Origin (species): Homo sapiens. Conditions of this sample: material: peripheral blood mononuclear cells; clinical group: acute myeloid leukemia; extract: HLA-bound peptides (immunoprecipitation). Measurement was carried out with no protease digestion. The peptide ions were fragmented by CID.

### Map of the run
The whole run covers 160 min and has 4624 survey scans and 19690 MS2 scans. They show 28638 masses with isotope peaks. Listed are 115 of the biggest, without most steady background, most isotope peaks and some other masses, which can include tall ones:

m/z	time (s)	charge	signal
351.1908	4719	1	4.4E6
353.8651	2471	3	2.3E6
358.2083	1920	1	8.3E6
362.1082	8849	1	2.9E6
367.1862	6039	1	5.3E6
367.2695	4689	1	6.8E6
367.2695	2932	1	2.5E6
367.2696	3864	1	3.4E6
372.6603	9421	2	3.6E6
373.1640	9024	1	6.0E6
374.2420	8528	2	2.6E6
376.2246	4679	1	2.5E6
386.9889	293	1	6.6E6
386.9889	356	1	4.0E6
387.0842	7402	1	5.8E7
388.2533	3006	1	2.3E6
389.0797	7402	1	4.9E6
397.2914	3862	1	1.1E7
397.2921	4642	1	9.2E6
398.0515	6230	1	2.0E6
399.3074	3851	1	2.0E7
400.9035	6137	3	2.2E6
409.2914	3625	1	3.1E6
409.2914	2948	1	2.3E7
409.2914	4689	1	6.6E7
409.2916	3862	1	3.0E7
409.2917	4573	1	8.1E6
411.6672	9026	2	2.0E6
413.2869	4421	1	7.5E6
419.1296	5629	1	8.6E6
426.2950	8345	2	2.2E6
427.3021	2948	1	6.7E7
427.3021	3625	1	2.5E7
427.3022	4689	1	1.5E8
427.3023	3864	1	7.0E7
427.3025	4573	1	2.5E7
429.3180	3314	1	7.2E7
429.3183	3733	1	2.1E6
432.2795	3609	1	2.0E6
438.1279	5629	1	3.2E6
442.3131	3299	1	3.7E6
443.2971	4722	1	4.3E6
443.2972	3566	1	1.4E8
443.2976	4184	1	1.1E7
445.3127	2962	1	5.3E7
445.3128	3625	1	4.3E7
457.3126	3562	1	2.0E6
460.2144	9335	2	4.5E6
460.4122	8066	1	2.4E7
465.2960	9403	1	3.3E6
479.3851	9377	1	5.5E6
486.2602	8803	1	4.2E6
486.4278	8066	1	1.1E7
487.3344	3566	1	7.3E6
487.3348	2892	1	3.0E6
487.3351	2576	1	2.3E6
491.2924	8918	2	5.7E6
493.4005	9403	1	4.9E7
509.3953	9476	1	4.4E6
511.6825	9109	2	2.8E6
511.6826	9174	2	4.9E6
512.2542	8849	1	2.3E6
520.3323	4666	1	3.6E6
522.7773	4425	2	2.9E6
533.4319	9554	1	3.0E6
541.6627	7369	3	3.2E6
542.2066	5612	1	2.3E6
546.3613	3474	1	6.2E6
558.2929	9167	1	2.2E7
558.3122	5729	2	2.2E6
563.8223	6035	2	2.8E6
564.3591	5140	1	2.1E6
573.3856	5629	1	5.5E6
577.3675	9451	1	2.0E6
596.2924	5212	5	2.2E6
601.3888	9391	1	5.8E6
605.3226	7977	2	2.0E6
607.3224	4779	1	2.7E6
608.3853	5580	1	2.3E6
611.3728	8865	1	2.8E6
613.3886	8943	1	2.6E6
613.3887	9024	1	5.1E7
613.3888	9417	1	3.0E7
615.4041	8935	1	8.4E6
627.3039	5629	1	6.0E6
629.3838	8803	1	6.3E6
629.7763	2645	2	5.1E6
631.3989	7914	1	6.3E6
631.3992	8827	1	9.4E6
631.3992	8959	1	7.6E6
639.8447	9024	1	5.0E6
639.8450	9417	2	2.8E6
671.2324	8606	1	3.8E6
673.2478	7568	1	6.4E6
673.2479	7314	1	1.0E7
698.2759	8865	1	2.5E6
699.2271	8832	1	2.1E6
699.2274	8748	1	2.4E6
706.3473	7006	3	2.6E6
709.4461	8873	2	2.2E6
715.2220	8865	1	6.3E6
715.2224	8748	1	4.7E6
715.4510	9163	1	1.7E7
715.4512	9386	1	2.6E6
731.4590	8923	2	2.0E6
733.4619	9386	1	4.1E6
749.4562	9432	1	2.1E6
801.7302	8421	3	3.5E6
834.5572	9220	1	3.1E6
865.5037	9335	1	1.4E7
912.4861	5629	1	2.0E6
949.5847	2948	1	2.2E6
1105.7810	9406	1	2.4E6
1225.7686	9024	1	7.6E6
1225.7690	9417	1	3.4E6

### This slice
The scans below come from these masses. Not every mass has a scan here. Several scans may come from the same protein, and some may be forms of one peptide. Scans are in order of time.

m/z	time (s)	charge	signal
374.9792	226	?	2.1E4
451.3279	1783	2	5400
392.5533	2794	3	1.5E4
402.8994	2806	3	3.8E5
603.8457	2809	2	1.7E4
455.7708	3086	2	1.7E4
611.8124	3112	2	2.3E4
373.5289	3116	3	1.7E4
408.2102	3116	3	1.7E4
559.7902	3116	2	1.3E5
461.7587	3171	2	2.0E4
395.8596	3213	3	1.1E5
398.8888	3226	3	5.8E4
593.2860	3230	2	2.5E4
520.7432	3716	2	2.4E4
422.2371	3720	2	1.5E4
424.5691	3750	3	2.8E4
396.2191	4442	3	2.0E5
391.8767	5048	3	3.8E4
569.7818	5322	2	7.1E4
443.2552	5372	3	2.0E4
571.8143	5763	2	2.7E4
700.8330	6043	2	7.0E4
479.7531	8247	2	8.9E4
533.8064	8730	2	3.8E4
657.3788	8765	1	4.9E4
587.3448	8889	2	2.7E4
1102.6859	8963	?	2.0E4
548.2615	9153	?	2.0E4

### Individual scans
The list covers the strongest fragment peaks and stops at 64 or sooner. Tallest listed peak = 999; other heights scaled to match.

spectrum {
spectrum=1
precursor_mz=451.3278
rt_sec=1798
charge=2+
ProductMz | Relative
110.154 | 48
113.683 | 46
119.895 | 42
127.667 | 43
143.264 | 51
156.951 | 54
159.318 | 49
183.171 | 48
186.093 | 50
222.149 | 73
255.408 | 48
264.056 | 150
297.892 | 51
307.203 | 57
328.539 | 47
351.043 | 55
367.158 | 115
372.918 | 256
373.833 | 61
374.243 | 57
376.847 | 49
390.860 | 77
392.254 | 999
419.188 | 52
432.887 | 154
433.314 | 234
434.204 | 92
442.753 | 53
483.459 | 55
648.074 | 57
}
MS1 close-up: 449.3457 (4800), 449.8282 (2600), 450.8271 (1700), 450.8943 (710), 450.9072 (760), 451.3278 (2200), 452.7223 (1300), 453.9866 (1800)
Rank 1: none found

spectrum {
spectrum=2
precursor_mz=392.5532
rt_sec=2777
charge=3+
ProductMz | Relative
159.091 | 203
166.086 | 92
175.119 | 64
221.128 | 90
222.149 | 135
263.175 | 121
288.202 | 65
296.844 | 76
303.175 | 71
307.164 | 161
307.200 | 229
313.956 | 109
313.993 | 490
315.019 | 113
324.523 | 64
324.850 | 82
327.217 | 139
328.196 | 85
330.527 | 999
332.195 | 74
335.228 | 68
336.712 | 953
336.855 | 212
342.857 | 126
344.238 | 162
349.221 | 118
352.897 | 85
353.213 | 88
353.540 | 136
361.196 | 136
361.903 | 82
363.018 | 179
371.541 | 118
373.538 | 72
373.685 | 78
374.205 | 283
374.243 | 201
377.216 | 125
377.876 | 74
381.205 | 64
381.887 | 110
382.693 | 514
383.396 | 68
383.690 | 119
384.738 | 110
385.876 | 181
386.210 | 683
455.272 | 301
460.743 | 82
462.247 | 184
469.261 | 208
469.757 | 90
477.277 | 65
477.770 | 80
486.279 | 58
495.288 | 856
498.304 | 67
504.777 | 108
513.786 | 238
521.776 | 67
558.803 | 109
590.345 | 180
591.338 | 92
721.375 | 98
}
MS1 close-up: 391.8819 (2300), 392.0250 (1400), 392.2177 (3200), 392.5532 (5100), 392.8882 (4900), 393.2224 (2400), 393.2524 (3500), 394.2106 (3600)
Rank 1: RVAQMKRTW - good
Interpreted peaks: 159.091 = W immonium, 327.217 = b3, 361.196 = y5++, 455.272 = b4, 460.743 = y7++, 462.247 = y3, 477.277 = b8-H2O++, 477.770 = b8-NH3++, 486.279 = b8++, 590.345 = y4, 721.375 = y5

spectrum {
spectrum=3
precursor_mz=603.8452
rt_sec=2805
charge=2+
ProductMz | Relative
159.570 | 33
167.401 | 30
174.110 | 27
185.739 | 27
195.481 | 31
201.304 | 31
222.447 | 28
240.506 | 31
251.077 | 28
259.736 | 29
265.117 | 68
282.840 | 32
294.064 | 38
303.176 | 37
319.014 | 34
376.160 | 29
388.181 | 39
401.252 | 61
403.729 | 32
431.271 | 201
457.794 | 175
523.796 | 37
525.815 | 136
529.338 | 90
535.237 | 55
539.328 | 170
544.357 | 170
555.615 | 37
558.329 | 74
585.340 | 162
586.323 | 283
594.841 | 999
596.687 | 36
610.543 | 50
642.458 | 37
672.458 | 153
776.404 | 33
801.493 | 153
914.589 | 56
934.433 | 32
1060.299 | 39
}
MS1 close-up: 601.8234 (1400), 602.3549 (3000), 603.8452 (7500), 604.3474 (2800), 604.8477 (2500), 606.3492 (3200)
Rank 1: EYLEKIKQR - firm
Interpreted peaks: 265.117 = a2, 303.176 = y2, 388.181 = b3-H2O, 401.252 = y6++, 431.271 = y3, 457.794 = y7++, 535.237 = b4, 539.328 = y8++, 544.357 = y4, 594.841 = precursor-H2O++, 672.458 = y5, 776.404 = b6, 801.493 = y6, 914.589 = y7

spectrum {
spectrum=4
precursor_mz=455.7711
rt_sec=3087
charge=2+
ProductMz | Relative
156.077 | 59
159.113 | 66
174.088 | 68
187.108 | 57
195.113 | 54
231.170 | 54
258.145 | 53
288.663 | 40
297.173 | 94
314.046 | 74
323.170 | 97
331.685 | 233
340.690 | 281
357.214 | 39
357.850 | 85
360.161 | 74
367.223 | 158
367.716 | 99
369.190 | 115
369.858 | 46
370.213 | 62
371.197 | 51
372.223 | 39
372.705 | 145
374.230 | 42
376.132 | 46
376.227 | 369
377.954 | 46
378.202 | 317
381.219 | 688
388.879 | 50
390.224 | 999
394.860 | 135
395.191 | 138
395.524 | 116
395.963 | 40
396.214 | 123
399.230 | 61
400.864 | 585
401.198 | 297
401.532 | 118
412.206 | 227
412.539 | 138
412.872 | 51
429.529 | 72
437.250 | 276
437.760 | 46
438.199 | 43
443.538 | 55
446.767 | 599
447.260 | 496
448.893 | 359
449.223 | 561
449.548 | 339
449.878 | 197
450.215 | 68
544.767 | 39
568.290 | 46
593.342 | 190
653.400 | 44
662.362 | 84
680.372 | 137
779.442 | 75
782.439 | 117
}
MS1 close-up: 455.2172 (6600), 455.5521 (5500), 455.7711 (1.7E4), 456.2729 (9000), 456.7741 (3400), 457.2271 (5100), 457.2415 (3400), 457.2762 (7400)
Rank 1: KEVVHSVL - firm
Interpreted peaks: 159.113 = internal-SV-CO, 187.108 = internal-SV, 231.170 = y2, 258.145 = b2, 288.663 = b5-NH3++, 297.173 = b5++, 331.685 = b6-H2O++, 340.690 = b6++, 357.214 = b3, 381.219 = b7-H2O++, 390.224 = b7++, 437.250 = y4-H2O, 446.767 = precursor-H2O++, 447.260 = precursor-NH3++, 593.342 = b5, 653.400 = y6, 662.362 = b6-H2O, 680.372 = b6, 779.442 = b7, 782.439 = y7

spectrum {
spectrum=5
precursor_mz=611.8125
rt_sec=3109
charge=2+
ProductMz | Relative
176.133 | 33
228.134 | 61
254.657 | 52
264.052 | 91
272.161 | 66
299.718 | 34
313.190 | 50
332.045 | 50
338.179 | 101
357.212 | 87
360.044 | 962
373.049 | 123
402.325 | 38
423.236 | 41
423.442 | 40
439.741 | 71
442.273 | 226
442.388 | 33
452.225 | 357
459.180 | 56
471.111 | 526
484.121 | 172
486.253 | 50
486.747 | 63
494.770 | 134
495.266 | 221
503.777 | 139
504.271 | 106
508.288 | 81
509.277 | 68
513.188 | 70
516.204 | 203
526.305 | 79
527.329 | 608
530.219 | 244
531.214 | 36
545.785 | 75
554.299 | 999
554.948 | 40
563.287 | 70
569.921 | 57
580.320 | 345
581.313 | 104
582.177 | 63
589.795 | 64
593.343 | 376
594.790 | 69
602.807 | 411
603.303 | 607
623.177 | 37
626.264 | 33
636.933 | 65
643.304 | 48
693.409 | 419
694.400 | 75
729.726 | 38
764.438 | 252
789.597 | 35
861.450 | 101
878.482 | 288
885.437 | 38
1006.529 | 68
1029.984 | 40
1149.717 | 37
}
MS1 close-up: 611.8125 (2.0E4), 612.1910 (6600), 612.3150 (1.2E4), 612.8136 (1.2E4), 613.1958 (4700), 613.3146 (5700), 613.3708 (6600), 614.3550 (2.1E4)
Rank 1: DTQNALKNYR - firm
Interpreted peaks: 338.179 = y2, 439.741 = y7++, 452.225 = y3, 459.180 = b4, 495.266 = y8-NH3++, 503.777 = y8++, 513.188 = b5-NH3, 530.219 = b5, 545.785 = y9-NH3++, 554.299 = y9++, 563.287 = y4-NH3, 580.320 = y4, 602.807 = precursor-H2O++, 603.303 = precursor-NH3++, 643.304 = b6, 693.409 = y5, 764.438 = y6, 861.450 = y7-NH3, 878.482 = y7, 885.437 = b8, 1006.529 = y8

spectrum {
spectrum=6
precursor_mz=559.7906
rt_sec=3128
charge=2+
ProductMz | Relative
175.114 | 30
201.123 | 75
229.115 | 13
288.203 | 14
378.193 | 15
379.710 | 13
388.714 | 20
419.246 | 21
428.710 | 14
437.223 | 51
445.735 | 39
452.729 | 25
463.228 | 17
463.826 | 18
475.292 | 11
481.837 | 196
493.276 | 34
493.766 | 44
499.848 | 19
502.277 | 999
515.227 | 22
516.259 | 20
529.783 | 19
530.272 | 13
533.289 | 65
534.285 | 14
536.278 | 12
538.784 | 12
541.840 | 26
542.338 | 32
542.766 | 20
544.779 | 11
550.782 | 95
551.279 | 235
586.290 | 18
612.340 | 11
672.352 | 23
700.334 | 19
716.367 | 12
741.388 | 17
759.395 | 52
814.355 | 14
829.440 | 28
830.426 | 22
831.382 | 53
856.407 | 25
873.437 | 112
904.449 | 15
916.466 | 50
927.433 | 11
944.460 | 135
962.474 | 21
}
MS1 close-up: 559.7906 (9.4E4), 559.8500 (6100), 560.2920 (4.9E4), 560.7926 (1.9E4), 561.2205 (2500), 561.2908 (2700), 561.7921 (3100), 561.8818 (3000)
Rank 1: DINSRNMIR - firm
Interpreted peaks: 201.123 = a2, 229.115 = b2, 288.203 = y2, 379.710 = y6-H2O++, 388.714 = y6++, 419.246 = y3, 437.223 = y7-NH3++, 445.735 = y7++, 493.276 = y8-H2O++, 493.766 = y8-NH3++, 502.277 = y8++, 516.259 = y4-NH3, 533.289 = y4, 550.782 = precursor-H2O++, 551.279 = precursor-NH3++, 586.290 = b5, 672.352 = y5-NH3, 700.334 = b6, 759.395 = y6-NH3, 814.355 = b7-NH3, 831.382 = b7, 873.437 = y7-NH3, 916.466 = a8, 927.433 = b8-NH3, 944.460 = b8

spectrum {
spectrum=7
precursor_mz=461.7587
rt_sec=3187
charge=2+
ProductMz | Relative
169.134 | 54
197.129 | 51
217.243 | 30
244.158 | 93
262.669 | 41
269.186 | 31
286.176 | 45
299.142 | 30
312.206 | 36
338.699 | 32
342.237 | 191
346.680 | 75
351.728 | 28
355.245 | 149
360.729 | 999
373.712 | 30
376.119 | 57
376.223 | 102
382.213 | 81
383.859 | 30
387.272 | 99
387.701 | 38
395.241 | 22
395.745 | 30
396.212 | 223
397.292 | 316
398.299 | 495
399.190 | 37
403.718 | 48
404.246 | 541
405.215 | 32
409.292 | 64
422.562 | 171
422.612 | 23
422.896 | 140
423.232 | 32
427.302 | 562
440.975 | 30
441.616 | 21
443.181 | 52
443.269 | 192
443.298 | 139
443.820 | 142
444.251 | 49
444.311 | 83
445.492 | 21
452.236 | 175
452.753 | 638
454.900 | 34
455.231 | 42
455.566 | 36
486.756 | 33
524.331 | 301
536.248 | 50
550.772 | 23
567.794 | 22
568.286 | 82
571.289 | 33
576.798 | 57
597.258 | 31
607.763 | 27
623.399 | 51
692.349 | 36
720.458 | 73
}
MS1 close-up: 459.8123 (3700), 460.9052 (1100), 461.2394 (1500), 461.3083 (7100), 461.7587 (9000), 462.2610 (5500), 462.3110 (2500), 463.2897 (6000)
Rank 1: DSPVHRVL - firm
Interpreted peaks: 169.134 = internal-PV-CO, 197.129 = internal-PV, 262.669 = y4++, 312.206 = y5++, 346.680 = b6++, 360.729 = y6++, 387.272 = y3, 387.701 = b7-NH3++, 395.241 = y7-H2O++, 396.212 = b7++, 399.190 = b4, 404.246 = y7++, 452.753 = precursor-H2O++, 524.331 = y4, 536.248 = b5, 623.399 = y5, 692.349 = b6, 720.458 = y6

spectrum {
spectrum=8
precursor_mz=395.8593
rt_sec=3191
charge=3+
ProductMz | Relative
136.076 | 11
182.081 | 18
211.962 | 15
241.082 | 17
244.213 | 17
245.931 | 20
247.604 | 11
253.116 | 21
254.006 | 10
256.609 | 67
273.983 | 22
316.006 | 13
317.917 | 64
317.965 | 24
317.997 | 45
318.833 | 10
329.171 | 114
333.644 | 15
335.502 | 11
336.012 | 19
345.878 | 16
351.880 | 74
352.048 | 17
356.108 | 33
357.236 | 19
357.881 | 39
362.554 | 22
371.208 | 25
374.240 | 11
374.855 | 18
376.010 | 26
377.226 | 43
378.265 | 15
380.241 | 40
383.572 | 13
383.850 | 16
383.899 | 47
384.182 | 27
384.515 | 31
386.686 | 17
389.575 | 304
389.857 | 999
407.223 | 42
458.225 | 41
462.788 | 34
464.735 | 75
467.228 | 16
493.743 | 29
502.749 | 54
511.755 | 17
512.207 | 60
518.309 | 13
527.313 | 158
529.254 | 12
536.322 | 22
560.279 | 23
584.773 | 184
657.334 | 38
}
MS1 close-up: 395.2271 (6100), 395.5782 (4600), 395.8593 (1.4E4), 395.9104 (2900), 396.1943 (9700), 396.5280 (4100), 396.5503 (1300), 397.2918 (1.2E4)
Rank 1: QEDRPGLHAY - firm
Interpreted peaks: 136.076 = Y immonium, 182.081 = y1, 241.082 = b2-NH3, 253.116 = y2, 256.609 = b4-NH3++, 329.171 = y6++, 333.644 = b6-NH3++, 356.108 = b3-NH3, 389.857 = precursor-H2O+++, 407.223 = y7++, 458.225 = b8-H2O++, 464.735 = y8++, 467.228 = b8++, 493.743 = b9-H2O++, 502.749 = b9++, 512.207 = b4-NH3, 529.254 = y9++, 560.279 = y5, 657.334 = y6

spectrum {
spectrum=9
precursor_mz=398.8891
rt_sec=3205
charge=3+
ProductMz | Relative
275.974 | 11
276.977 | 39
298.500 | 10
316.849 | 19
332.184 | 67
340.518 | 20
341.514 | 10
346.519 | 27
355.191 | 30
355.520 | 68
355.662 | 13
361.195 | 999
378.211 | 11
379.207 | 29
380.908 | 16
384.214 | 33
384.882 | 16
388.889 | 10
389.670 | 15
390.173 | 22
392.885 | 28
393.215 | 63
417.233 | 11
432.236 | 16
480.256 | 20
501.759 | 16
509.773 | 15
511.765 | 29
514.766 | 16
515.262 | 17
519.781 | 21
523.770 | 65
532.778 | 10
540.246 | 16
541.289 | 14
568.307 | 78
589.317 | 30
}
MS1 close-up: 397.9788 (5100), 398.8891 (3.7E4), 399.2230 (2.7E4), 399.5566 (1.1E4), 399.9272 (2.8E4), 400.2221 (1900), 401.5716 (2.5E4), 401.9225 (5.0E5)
Rank 1: RQFMRRTSL - good
Interpreted peaks: 392.885 = precursor-H2O+++, 393.215 = precursor-NH3+++, 432.236 = b3, 480.256 = b7-NH3++, 519.781 = y8++, 523.770 = b8-NH3++

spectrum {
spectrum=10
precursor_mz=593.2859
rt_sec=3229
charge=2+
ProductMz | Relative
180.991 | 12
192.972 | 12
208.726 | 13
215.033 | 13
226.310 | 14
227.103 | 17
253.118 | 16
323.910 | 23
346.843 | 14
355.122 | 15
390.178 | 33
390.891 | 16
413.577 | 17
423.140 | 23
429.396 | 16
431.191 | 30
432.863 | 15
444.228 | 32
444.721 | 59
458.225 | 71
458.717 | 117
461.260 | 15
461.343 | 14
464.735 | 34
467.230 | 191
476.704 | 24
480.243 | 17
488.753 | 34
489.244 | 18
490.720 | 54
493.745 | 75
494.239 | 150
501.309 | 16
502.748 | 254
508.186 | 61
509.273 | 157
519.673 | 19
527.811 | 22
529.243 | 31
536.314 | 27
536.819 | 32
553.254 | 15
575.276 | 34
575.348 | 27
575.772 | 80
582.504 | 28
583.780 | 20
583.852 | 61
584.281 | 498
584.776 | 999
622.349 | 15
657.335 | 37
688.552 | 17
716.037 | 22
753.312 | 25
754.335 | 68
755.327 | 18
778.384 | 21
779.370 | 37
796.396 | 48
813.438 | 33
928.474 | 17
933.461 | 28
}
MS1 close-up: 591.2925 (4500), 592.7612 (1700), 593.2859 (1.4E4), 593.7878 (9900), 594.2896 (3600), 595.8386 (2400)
Same neutral mass as scan 8, in a different charge state. Recurring here: that scan's b8++, b9++, y2, y6 and y8++.
Rank 1: QEDRPGLHAY - firm
Interpreted peaks: 253.118 = y2, 355.122 = b3-H2O, 390.178 = y3, 458.225 = b8-H2O++, 458.717 = b8-NH3++, 464.735 = y8++, 467.230 = b8++, 493.745 = b9-H2O++, 494.239 = b9-NH3++, 502.748 = b9++, 529.243 = b4, 584.281 = precursor-H2O++, 584.776 = precursor-NH3++, 657.335 = y6, 778.384 = b7-H2O, 779.370 = b7-NH3, 796.396 = b7, 813.438 = y7, 928.474 = y8, 933.461 = b8

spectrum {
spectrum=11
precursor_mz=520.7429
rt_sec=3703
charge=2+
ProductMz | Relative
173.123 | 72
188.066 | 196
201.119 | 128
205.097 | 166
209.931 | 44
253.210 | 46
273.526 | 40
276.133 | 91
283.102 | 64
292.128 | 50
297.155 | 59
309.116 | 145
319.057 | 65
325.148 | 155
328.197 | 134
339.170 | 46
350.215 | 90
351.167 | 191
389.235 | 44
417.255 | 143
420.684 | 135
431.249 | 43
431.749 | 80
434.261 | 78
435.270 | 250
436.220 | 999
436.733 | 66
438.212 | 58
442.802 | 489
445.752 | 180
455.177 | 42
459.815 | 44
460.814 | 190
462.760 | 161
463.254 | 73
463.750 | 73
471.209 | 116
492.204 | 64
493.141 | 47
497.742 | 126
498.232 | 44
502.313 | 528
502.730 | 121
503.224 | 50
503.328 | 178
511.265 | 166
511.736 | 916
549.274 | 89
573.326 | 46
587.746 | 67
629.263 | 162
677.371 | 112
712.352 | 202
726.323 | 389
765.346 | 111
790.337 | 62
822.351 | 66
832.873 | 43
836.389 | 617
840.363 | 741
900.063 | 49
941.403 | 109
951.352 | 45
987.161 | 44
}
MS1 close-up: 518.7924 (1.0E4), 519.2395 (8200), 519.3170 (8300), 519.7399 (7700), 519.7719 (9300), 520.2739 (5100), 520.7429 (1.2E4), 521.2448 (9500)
Rank 1: VTNPHTDAW - firm
Interpreted peaks: 201.119 = b2, 205.097 = y1, 276.133 = y2, 297.155 = b3-H2O, 420.684 = y7++, 471.209 = y8++, 492.204 = y4, 511.736 = precursor-H2O++, 549.274 = b5, 629.263 = y5, 726.323 = y6, 765.346 = b7, 822.351 = y7-H2O, 836.389 = b8, 840.363 = y7, 941.403 = y8

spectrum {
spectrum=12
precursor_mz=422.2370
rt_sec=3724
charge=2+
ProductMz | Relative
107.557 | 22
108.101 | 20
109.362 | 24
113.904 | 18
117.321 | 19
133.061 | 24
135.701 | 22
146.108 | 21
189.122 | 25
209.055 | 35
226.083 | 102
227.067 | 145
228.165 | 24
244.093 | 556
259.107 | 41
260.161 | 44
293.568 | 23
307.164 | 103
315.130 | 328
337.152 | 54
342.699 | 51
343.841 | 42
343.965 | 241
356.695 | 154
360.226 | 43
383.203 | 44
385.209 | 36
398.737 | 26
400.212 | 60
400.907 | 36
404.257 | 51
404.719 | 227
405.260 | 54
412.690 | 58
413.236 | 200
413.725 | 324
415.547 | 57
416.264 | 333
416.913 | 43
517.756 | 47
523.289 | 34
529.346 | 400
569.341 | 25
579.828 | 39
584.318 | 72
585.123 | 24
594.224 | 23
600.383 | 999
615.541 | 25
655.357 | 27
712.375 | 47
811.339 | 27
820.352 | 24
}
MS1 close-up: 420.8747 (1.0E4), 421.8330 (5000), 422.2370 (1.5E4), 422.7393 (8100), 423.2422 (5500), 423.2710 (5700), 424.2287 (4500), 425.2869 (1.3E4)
Rank 1: DQAIRAGL - firm
Interpreted peaks: 189.122 = y2, 226.083 = b2-H2O, 227.067 = b2-NH3, 244.093 = b2, 260.161 = y3, 315.130 = b3, 356.695 = b7++, 413.236 = precursor-H2O++, 413.725 = precursor-NH3++, 416.264 = y4, 529.346 = y5, 584.318 = b5, 600.383 = y6, 655.357 = b6, 712.375 = b7

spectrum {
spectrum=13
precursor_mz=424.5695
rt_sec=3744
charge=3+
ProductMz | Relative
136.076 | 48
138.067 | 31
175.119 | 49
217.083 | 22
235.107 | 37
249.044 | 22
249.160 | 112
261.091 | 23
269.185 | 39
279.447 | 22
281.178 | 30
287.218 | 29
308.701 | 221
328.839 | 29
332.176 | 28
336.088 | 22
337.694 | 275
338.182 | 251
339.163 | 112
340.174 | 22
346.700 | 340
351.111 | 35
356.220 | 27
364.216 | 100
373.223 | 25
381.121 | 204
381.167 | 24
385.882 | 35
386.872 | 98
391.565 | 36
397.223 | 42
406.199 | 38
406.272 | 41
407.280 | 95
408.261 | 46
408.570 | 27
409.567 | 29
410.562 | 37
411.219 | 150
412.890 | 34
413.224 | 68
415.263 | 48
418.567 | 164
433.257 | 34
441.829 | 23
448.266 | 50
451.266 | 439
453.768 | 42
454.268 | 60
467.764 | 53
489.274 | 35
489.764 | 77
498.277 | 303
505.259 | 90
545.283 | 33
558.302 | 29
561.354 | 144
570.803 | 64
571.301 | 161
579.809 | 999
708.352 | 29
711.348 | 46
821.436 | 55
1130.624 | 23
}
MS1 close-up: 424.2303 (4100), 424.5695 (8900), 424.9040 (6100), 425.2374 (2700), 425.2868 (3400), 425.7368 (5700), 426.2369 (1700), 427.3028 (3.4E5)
Rank 1: LYRKMEIYR - firm
Interpreted peaks: 136.076 = Y immonium, 175.119 = y1, 249.160 = a2, 261.091 = internal-ME, 281.178 = b4++, 337.694 = b5-H2O++, 338.182 = y2, 346.700 = b5++, 386.872 = y8+++, 406.199 = internal-EIY, 411.219 = b6++, 418.567 = precursor-H2O+++, 433.257 = b3, 448.266 = internal-YRK, 451.266 = y3, 467.764 = b7++, 489.274 = y7-H2O++, 489.764 = y7-NH3++, 498.277 = y7++, 545.283 = internal-RKME, 561.354 = b4, 570.803 = y8-H2O++, 571.301 = y8-NH3++, 579.809 = y8++, 711.348 = y5, 821.436 = b6

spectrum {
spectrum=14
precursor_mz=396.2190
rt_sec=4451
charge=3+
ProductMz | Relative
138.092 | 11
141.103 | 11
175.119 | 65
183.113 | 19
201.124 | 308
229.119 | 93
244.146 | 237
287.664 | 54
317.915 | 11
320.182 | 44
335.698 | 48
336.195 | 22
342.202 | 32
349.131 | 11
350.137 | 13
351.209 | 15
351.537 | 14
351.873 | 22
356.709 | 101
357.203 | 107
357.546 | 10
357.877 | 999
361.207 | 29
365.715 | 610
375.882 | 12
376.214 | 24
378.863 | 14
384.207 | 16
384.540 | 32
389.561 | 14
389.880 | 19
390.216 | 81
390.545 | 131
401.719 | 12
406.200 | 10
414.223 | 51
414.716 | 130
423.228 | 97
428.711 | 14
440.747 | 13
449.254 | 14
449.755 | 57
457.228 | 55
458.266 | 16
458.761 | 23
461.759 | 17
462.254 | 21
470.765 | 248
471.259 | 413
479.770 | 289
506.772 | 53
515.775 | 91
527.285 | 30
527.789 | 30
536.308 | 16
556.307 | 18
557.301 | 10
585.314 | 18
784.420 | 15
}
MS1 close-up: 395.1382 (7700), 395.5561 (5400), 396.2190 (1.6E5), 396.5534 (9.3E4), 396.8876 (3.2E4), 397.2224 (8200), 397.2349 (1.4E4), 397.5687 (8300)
Rank 1: DLIDRGWRR - firm
Interpreted peaks: 175.119 = y1, 201.124 = a2, 229.119 = b2, 287.664 = y4++, 320.182 = y7+++, 342.202 = b3, 357.203 = y5-NH3++, 357.877 = y8+++, 365.715 = y5++, 390.216 = precursor-H2O+++, 390.545 = precursor-NH3+++, 414.223 = y6-H2O++, 414.716 = y6-NH3++, 423.228 = y6++, 457.228 = b4, 470.765 = y7-H2O++, 471.259 = y7-NH3++, 479.770 = y7++, 506.772 = b8++, 536.308 = y8++, 556.307 = y4-H2O

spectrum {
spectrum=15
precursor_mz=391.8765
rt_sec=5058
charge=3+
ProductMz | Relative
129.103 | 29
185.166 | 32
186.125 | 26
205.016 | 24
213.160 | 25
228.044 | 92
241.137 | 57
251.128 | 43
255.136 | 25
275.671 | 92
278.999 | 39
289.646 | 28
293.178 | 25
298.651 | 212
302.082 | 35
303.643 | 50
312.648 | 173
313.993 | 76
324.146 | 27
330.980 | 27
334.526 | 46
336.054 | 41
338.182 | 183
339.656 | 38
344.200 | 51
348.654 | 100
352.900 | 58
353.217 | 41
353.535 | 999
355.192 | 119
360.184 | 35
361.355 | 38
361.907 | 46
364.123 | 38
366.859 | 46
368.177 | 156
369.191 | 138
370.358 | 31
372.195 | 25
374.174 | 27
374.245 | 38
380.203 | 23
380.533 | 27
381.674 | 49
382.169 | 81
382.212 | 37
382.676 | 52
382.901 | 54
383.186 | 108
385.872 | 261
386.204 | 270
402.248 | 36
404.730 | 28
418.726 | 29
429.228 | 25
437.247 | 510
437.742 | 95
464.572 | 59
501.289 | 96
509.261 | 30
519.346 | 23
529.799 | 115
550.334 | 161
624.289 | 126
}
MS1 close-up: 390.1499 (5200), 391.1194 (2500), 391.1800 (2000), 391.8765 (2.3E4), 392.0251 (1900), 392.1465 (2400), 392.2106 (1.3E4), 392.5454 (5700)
Rank 1: DGKWHLVYR - firm
Interpreted peaks: 185.166 = internal-LV-CO, 186.125 = internal-GK, 213.160 = internal-LV, 275.671 = y4++, 303.643 = b5-H2O++, 312.648 = b5++, 324.146 = internal-WH, 334.526 = y7+++, 338.182 = y2, 344.200 = y5++, 353.535 = y8+++, 360.184 = b6-H2O++, 369.191 = b6++, 385.872 = precursor-H2O+++, 386.204 = precursor-NH3+++, 418.726 = b7++, 437.247 = y3, 501.289 = y7++, 509.261 = internal-GKWH, 529.799 = y8++, 550.334 = y4, 624.289 = b5

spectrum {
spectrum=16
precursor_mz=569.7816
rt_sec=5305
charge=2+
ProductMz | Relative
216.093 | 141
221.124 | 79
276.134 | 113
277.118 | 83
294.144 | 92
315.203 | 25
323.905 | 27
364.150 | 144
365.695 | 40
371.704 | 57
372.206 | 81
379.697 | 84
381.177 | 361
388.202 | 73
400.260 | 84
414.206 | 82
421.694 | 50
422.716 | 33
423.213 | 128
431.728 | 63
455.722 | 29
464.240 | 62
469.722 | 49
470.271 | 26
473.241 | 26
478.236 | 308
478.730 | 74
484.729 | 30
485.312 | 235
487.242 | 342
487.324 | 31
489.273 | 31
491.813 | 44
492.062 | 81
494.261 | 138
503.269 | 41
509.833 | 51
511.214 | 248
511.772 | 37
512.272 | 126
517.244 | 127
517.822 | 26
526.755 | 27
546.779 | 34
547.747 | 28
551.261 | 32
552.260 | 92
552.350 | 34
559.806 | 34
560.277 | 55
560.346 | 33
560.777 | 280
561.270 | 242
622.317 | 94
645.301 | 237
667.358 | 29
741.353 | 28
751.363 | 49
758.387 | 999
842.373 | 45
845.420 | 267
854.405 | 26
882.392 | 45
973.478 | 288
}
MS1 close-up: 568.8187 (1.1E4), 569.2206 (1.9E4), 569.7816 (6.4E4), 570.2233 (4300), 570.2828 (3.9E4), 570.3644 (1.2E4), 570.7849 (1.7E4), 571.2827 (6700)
Rank 1: KQMEQISQF - firm
Interpreted peaks: 276.134 = y2-H2O, 277.118 = y2-NH3, 294.144 = y2, 364.150 = y3-NH3, 379.697 = b6++, 381.177 = y3, 388.202 = b3, 414.206 = b7-H2O++, 423.213 = b7++, 478.236 = b8-H2O++, 478.730 = b8-NH3++, 487.242 = b8++, 494.261 = y4, 517.244 = b4, 560.777 = precursor-H2O++, 561.270 = precursor-NH3++, 622.317 = y5, 645.301 = b5, 741.353 = b6-NH3, 751.363 = y6, 758.387 = b6, 845.420 = b7, 973.478 = b8

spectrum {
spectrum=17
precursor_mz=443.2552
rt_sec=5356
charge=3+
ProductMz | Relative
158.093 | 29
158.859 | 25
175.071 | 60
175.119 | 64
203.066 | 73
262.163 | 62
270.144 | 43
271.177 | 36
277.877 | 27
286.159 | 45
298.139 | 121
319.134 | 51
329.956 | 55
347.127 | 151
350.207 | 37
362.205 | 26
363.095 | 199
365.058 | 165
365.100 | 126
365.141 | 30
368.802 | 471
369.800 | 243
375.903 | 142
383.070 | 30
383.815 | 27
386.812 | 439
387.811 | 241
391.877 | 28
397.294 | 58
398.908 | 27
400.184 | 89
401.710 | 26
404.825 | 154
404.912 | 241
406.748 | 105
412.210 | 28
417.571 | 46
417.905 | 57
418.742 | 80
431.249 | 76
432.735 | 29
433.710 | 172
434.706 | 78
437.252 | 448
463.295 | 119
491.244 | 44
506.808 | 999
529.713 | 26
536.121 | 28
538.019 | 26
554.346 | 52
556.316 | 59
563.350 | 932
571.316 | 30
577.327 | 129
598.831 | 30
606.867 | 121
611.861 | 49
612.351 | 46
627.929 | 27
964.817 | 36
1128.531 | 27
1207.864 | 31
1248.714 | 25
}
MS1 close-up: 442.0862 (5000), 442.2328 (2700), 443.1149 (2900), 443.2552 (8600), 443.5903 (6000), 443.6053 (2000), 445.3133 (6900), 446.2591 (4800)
Rank 1: DSLSLLKKMHR - firm
Interpreted peaks: 158.093 = y1-NH3, 175.071 = a2, 175.119 = y1, 203.066 = b2, 286.159 = y4++, 298.139 = b3-H2O, 350.207 = y5++, 375.903 = y9+++, 404.912 = y10+++, 406.748 = y6++, 437.252 = precursor-H2O+++, 463.295 = y7++, 506.808 = y8++, 554.346 = y9-H2O++, 563.350 = y9++, 571.316 = y4, 577.327 = b10++, 606.867 = y10++

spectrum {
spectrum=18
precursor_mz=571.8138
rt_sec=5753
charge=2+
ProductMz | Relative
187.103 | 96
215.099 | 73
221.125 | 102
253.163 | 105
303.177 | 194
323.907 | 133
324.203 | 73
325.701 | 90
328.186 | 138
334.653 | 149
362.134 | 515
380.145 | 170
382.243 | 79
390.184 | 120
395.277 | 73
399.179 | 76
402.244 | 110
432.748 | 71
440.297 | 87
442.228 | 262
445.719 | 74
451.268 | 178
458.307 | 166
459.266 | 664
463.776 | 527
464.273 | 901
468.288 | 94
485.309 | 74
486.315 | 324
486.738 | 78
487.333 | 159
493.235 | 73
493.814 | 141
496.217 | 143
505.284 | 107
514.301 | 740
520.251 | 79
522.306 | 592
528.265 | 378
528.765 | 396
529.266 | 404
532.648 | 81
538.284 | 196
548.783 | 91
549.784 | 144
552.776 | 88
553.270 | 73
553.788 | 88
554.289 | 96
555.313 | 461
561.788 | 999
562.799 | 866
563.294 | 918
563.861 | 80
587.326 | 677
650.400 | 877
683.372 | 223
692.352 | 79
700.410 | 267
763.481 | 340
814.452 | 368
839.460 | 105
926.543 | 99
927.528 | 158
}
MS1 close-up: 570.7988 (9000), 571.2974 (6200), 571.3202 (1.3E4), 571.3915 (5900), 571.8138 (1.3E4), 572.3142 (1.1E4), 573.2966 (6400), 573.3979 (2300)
Rank 1: DTYIKAYLR - firm
Interpreted peaks: 325.701 = y5++, 362.134 = b3-H2O, 380.145 = b3, 382.243 = y6++, 451.268 = y3, 463.776 = y7++, 493.235 = b4, 505.284 = y4-NH3, 514.301 = y8++, 522.306 = y4, 562.799 = precursor-H2O++, 563.294 = precursor-NH3++, 650.400 = y5, 692.352 = b6, 763.481 = y6, 926.543 = y7
Probably co-isolated: DVLNIQGVQR/2 at m/z 571.32, with 303.177 = y2, 328.186 = b3, 402.244 = y3, 442.228 = b4, 459.266 = y4, 555.313 = b5, 587.326 = y5, 683.372 = b6, 700.410 = y6, 814.452 = y7, 839.460 = b8

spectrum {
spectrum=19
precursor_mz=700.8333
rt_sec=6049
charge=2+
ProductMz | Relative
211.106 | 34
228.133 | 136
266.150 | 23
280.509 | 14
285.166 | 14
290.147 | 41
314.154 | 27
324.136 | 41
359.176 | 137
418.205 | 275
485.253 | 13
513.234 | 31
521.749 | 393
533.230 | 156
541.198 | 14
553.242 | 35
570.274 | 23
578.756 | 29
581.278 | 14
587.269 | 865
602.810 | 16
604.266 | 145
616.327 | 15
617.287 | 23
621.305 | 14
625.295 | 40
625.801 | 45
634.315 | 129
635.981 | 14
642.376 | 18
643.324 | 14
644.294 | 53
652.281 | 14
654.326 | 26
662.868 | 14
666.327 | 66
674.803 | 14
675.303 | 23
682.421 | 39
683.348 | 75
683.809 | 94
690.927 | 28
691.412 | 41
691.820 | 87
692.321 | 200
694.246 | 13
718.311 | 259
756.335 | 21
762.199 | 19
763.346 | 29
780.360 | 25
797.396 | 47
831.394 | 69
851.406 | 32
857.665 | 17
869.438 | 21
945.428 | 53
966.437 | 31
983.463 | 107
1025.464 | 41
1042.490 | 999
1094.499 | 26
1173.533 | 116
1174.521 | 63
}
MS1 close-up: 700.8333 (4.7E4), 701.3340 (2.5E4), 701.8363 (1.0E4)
Rank 1: no reliable match

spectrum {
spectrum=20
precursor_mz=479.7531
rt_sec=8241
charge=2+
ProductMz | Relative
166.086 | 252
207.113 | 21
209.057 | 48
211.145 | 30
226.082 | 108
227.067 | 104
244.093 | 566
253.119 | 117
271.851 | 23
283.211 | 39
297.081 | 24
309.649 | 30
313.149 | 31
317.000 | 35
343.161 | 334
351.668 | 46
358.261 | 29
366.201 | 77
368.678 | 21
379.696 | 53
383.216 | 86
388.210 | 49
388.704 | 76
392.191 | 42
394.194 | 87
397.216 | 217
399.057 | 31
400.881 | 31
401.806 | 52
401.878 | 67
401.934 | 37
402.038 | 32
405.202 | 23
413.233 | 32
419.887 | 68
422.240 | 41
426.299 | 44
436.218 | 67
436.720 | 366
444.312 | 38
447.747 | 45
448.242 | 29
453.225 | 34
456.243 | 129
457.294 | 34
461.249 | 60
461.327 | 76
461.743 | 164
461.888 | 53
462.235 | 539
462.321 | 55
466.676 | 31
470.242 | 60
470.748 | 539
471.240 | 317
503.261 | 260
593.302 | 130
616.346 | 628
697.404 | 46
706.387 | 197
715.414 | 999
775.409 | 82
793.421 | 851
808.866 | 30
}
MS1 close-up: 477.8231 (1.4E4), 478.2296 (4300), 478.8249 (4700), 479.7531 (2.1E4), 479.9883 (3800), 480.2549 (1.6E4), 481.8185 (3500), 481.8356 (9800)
Rank 1: DQVLHLSF - firm
Interpreted peaks: 166.086 = y1, 226.082 = b2-H2O, 227.067 = b2-NH3, 244.093 = b2, 253.119 = y2, 343.161 = b3, 366.201 = y3, 388.210 = b7-H2O++, 388.704 = b7-NH3++, 397.216 = b7++, 413.233 = y7-H2O++, 422.240 = y7++, 456.243 = b4, 470.748 = precursor-H2O++, 471.240 = precursor-NH3++, 503.261 = y4, 593.302 = b5, 616.346 = y5, 697.404 = y6-H2O, 706.387 = b6, 715.414 = y6, 775.409 = b7-H2O, 793.421 = b7

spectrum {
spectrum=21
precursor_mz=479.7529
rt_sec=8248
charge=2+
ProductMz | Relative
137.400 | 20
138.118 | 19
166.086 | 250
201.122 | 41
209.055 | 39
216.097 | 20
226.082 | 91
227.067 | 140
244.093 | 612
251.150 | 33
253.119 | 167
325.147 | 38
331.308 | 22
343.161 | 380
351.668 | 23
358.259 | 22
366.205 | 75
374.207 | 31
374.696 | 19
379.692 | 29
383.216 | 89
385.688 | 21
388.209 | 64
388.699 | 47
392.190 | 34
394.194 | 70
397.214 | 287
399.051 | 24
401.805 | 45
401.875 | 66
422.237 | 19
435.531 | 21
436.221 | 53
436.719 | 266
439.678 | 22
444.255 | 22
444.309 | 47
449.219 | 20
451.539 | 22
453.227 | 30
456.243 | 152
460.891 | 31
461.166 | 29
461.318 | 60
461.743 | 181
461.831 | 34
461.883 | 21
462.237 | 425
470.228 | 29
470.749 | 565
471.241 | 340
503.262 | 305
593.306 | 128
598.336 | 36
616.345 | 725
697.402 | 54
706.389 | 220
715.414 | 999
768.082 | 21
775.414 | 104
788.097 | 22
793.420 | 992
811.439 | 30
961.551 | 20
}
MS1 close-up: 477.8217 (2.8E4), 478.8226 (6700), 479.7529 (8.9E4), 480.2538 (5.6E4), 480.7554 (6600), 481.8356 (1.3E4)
The same precursor as scan 20 and at about the same time. Shared peaks include scan 20's b7++, y1, y2, y3, y4, y5, y6 and y7++.
Rank 1: DQVLHLSF - firm
Interpreted peaks: 166.086 = y1, 201.122 = internal-LS, 216.097 = a2, 226.082 = b2-H2O, 227.067 = b2-NH3, 244.093 = b2, 251.150 = internal-LH, 253.119 = y2, 325.147 = b3-H2O, 343.161 = b3, 366.205 = y3, 388.209 = b7-H2O++, 388.699 = b7-NH3++, 397.214 = b7++, 422.237 = y7++, 456.243 = b4, 470.749 = precursor-H2O++, 471.241 = precursor-NH3++, 503.262 = y4, 593.306 = b5, 598.336 = y5-H2O, 616.345 = y5, 697.402 = y6-H2O, 706.389 = b6, 715.414 = y6, 775.414 = b7-H2O, 793.420 = b7

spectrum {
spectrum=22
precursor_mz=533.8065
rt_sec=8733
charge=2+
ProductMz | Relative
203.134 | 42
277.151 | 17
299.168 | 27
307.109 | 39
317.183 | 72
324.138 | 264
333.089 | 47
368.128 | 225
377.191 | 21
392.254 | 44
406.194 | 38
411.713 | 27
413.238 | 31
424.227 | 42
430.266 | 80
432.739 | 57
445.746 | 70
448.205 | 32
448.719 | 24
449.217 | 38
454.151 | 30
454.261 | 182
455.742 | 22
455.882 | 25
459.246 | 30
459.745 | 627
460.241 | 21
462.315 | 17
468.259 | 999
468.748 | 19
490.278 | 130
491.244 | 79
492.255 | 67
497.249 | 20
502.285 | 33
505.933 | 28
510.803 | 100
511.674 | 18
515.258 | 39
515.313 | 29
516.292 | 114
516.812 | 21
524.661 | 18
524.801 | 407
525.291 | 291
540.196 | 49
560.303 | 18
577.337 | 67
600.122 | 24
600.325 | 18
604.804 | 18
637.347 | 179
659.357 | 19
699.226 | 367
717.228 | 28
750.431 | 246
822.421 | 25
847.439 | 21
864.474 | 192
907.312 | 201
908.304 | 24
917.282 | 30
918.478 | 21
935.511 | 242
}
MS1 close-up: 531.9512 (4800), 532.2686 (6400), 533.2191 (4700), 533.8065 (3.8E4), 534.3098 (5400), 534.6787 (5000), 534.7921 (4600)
Rank 1: GRYLFLNAI - firm
Interpreted peaks: 317.183 = y3, 377.191 = b3, 413.238 = y4-NH3, 424.227 = b7-NH3++, 430.266 = y4, 432.739 = b7++, 459.745 = b8-NH3++, 468.259 = b8++, 490.278 = b4, 524.801 = precursor-H2O++, 525.291 = precursor-NH3++, 560.303 = y5-NH3, 577.337 = y5, 637.347 = b5, 750.431 = b6, 847.439 = b7-NH3, 864.474 = b7, 918.478 = b8-NH3, 935.511 = b8

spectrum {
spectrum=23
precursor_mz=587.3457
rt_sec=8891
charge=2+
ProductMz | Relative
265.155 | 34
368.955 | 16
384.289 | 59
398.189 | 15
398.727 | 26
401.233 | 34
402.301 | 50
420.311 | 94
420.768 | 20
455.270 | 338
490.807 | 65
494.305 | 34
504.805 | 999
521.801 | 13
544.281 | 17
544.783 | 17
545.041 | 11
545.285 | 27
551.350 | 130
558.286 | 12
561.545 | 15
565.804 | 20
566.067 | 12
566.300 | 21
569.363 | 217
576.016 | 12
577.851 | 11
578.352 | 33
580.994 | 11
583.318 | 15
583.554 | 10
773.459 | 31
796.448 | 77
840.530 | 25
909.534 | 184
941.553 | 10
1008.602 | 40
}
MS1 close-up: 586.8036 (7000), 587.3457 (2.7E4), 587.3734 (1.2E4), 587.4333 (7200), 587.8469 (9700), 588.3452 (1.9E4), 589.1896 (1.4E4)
Rank 1: RMLPAGGILVF - good
Interpreted peaks: 265.155 = y2, 398.727 = b8++, 401.233 = b3, 455.270 = b9++, 504.805 = b10++, 773.459 = y8, 796.448 = b8, 909.534 = b9, 1008.602 = b10

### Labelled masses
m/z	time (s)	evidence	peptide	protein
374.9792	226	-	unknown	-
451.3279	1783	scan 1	unknown	-
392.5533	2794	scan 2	RVAQMKRTW	DHX37
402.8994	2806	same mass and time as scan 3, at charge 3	EYLEKIKQR	HDAC1
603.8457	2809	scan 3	EYLEKIKQR	HDAC1
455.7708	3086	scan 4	KEVVHSVL	MADD
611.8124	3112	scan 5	DTQNALKNYR	TRAPPC11
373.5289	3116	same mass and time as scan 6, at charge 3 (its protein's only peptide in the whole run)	DINSRNMIR	CHD1 (rests on one peptide)
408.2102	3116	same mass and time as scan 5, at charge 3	DTQNALKNYR	TRAPPC11
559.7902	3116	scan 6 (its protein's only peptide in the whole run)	DINSRNMIR	CHD1 (rests on one peptide)
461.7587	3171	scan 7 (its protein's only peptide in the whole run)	DSPVHRVL	MYO9B (rests on one peptide)
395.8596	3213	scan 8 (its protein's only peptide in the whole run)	QEDRPGLHAY	LSP1 (rests on one peptide)
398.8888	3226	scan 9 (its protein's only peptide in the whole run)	RQFMRRTSL	PTGER4 (rests on one peptide)
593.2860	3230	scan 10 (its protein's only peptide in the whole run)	QEDRPGLHAY	LSP1 (rests on one peptide)
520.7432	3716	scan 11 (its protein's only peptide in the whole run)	VTNPHTDAW	GADD45B (rests on one peptide)
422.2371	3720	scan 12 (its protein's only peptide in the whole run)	DQAIRAGL	PDS5B (rests on one peptide)
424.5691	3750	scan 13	LYRKMEIYR	HDAC1 (or a close relative)
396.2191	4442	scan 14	DLIDRGWRR	ATE1
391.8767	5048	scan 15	DGKWHLVYR	CPNE1
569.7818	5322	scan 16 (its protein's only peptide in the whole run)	KQMEQISQF	TAGLN2 (or a close relative) (rests on one peptide)
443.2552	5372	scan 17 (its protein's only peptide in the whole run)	DSLSLLKKMHR	VPS41 (rests on one peptide)
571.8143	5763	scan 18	DTYIKAYLR	DNAJC7
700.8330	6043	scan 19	unknown	-
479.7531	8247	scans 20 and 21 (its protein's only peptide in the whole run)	DQVLHLSF	FBXW5 (rests on one peptide)
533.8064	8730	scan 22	GRYLFLNAI	CNOT1
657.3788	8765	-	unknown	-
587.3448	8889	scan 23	RMLPAGGILVF	DHX37
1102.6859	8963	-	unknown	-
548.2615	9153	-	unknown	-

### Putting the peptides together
- Scans 2 and 23: 2 peptides of Probable ATP-dependent RNA helicase DHX37 (DHX37, Q8IY37). These scans cover residues 465-475 and 835-843 of its 1157 residues.
- Scans 3 and 13: 2 peptides of Histone deacetylase 1 (HDAC1, Q13547). These scans cover residues 47-55 and 357-365 of its 482 residues. 1 of the peptides could also come from a close relative.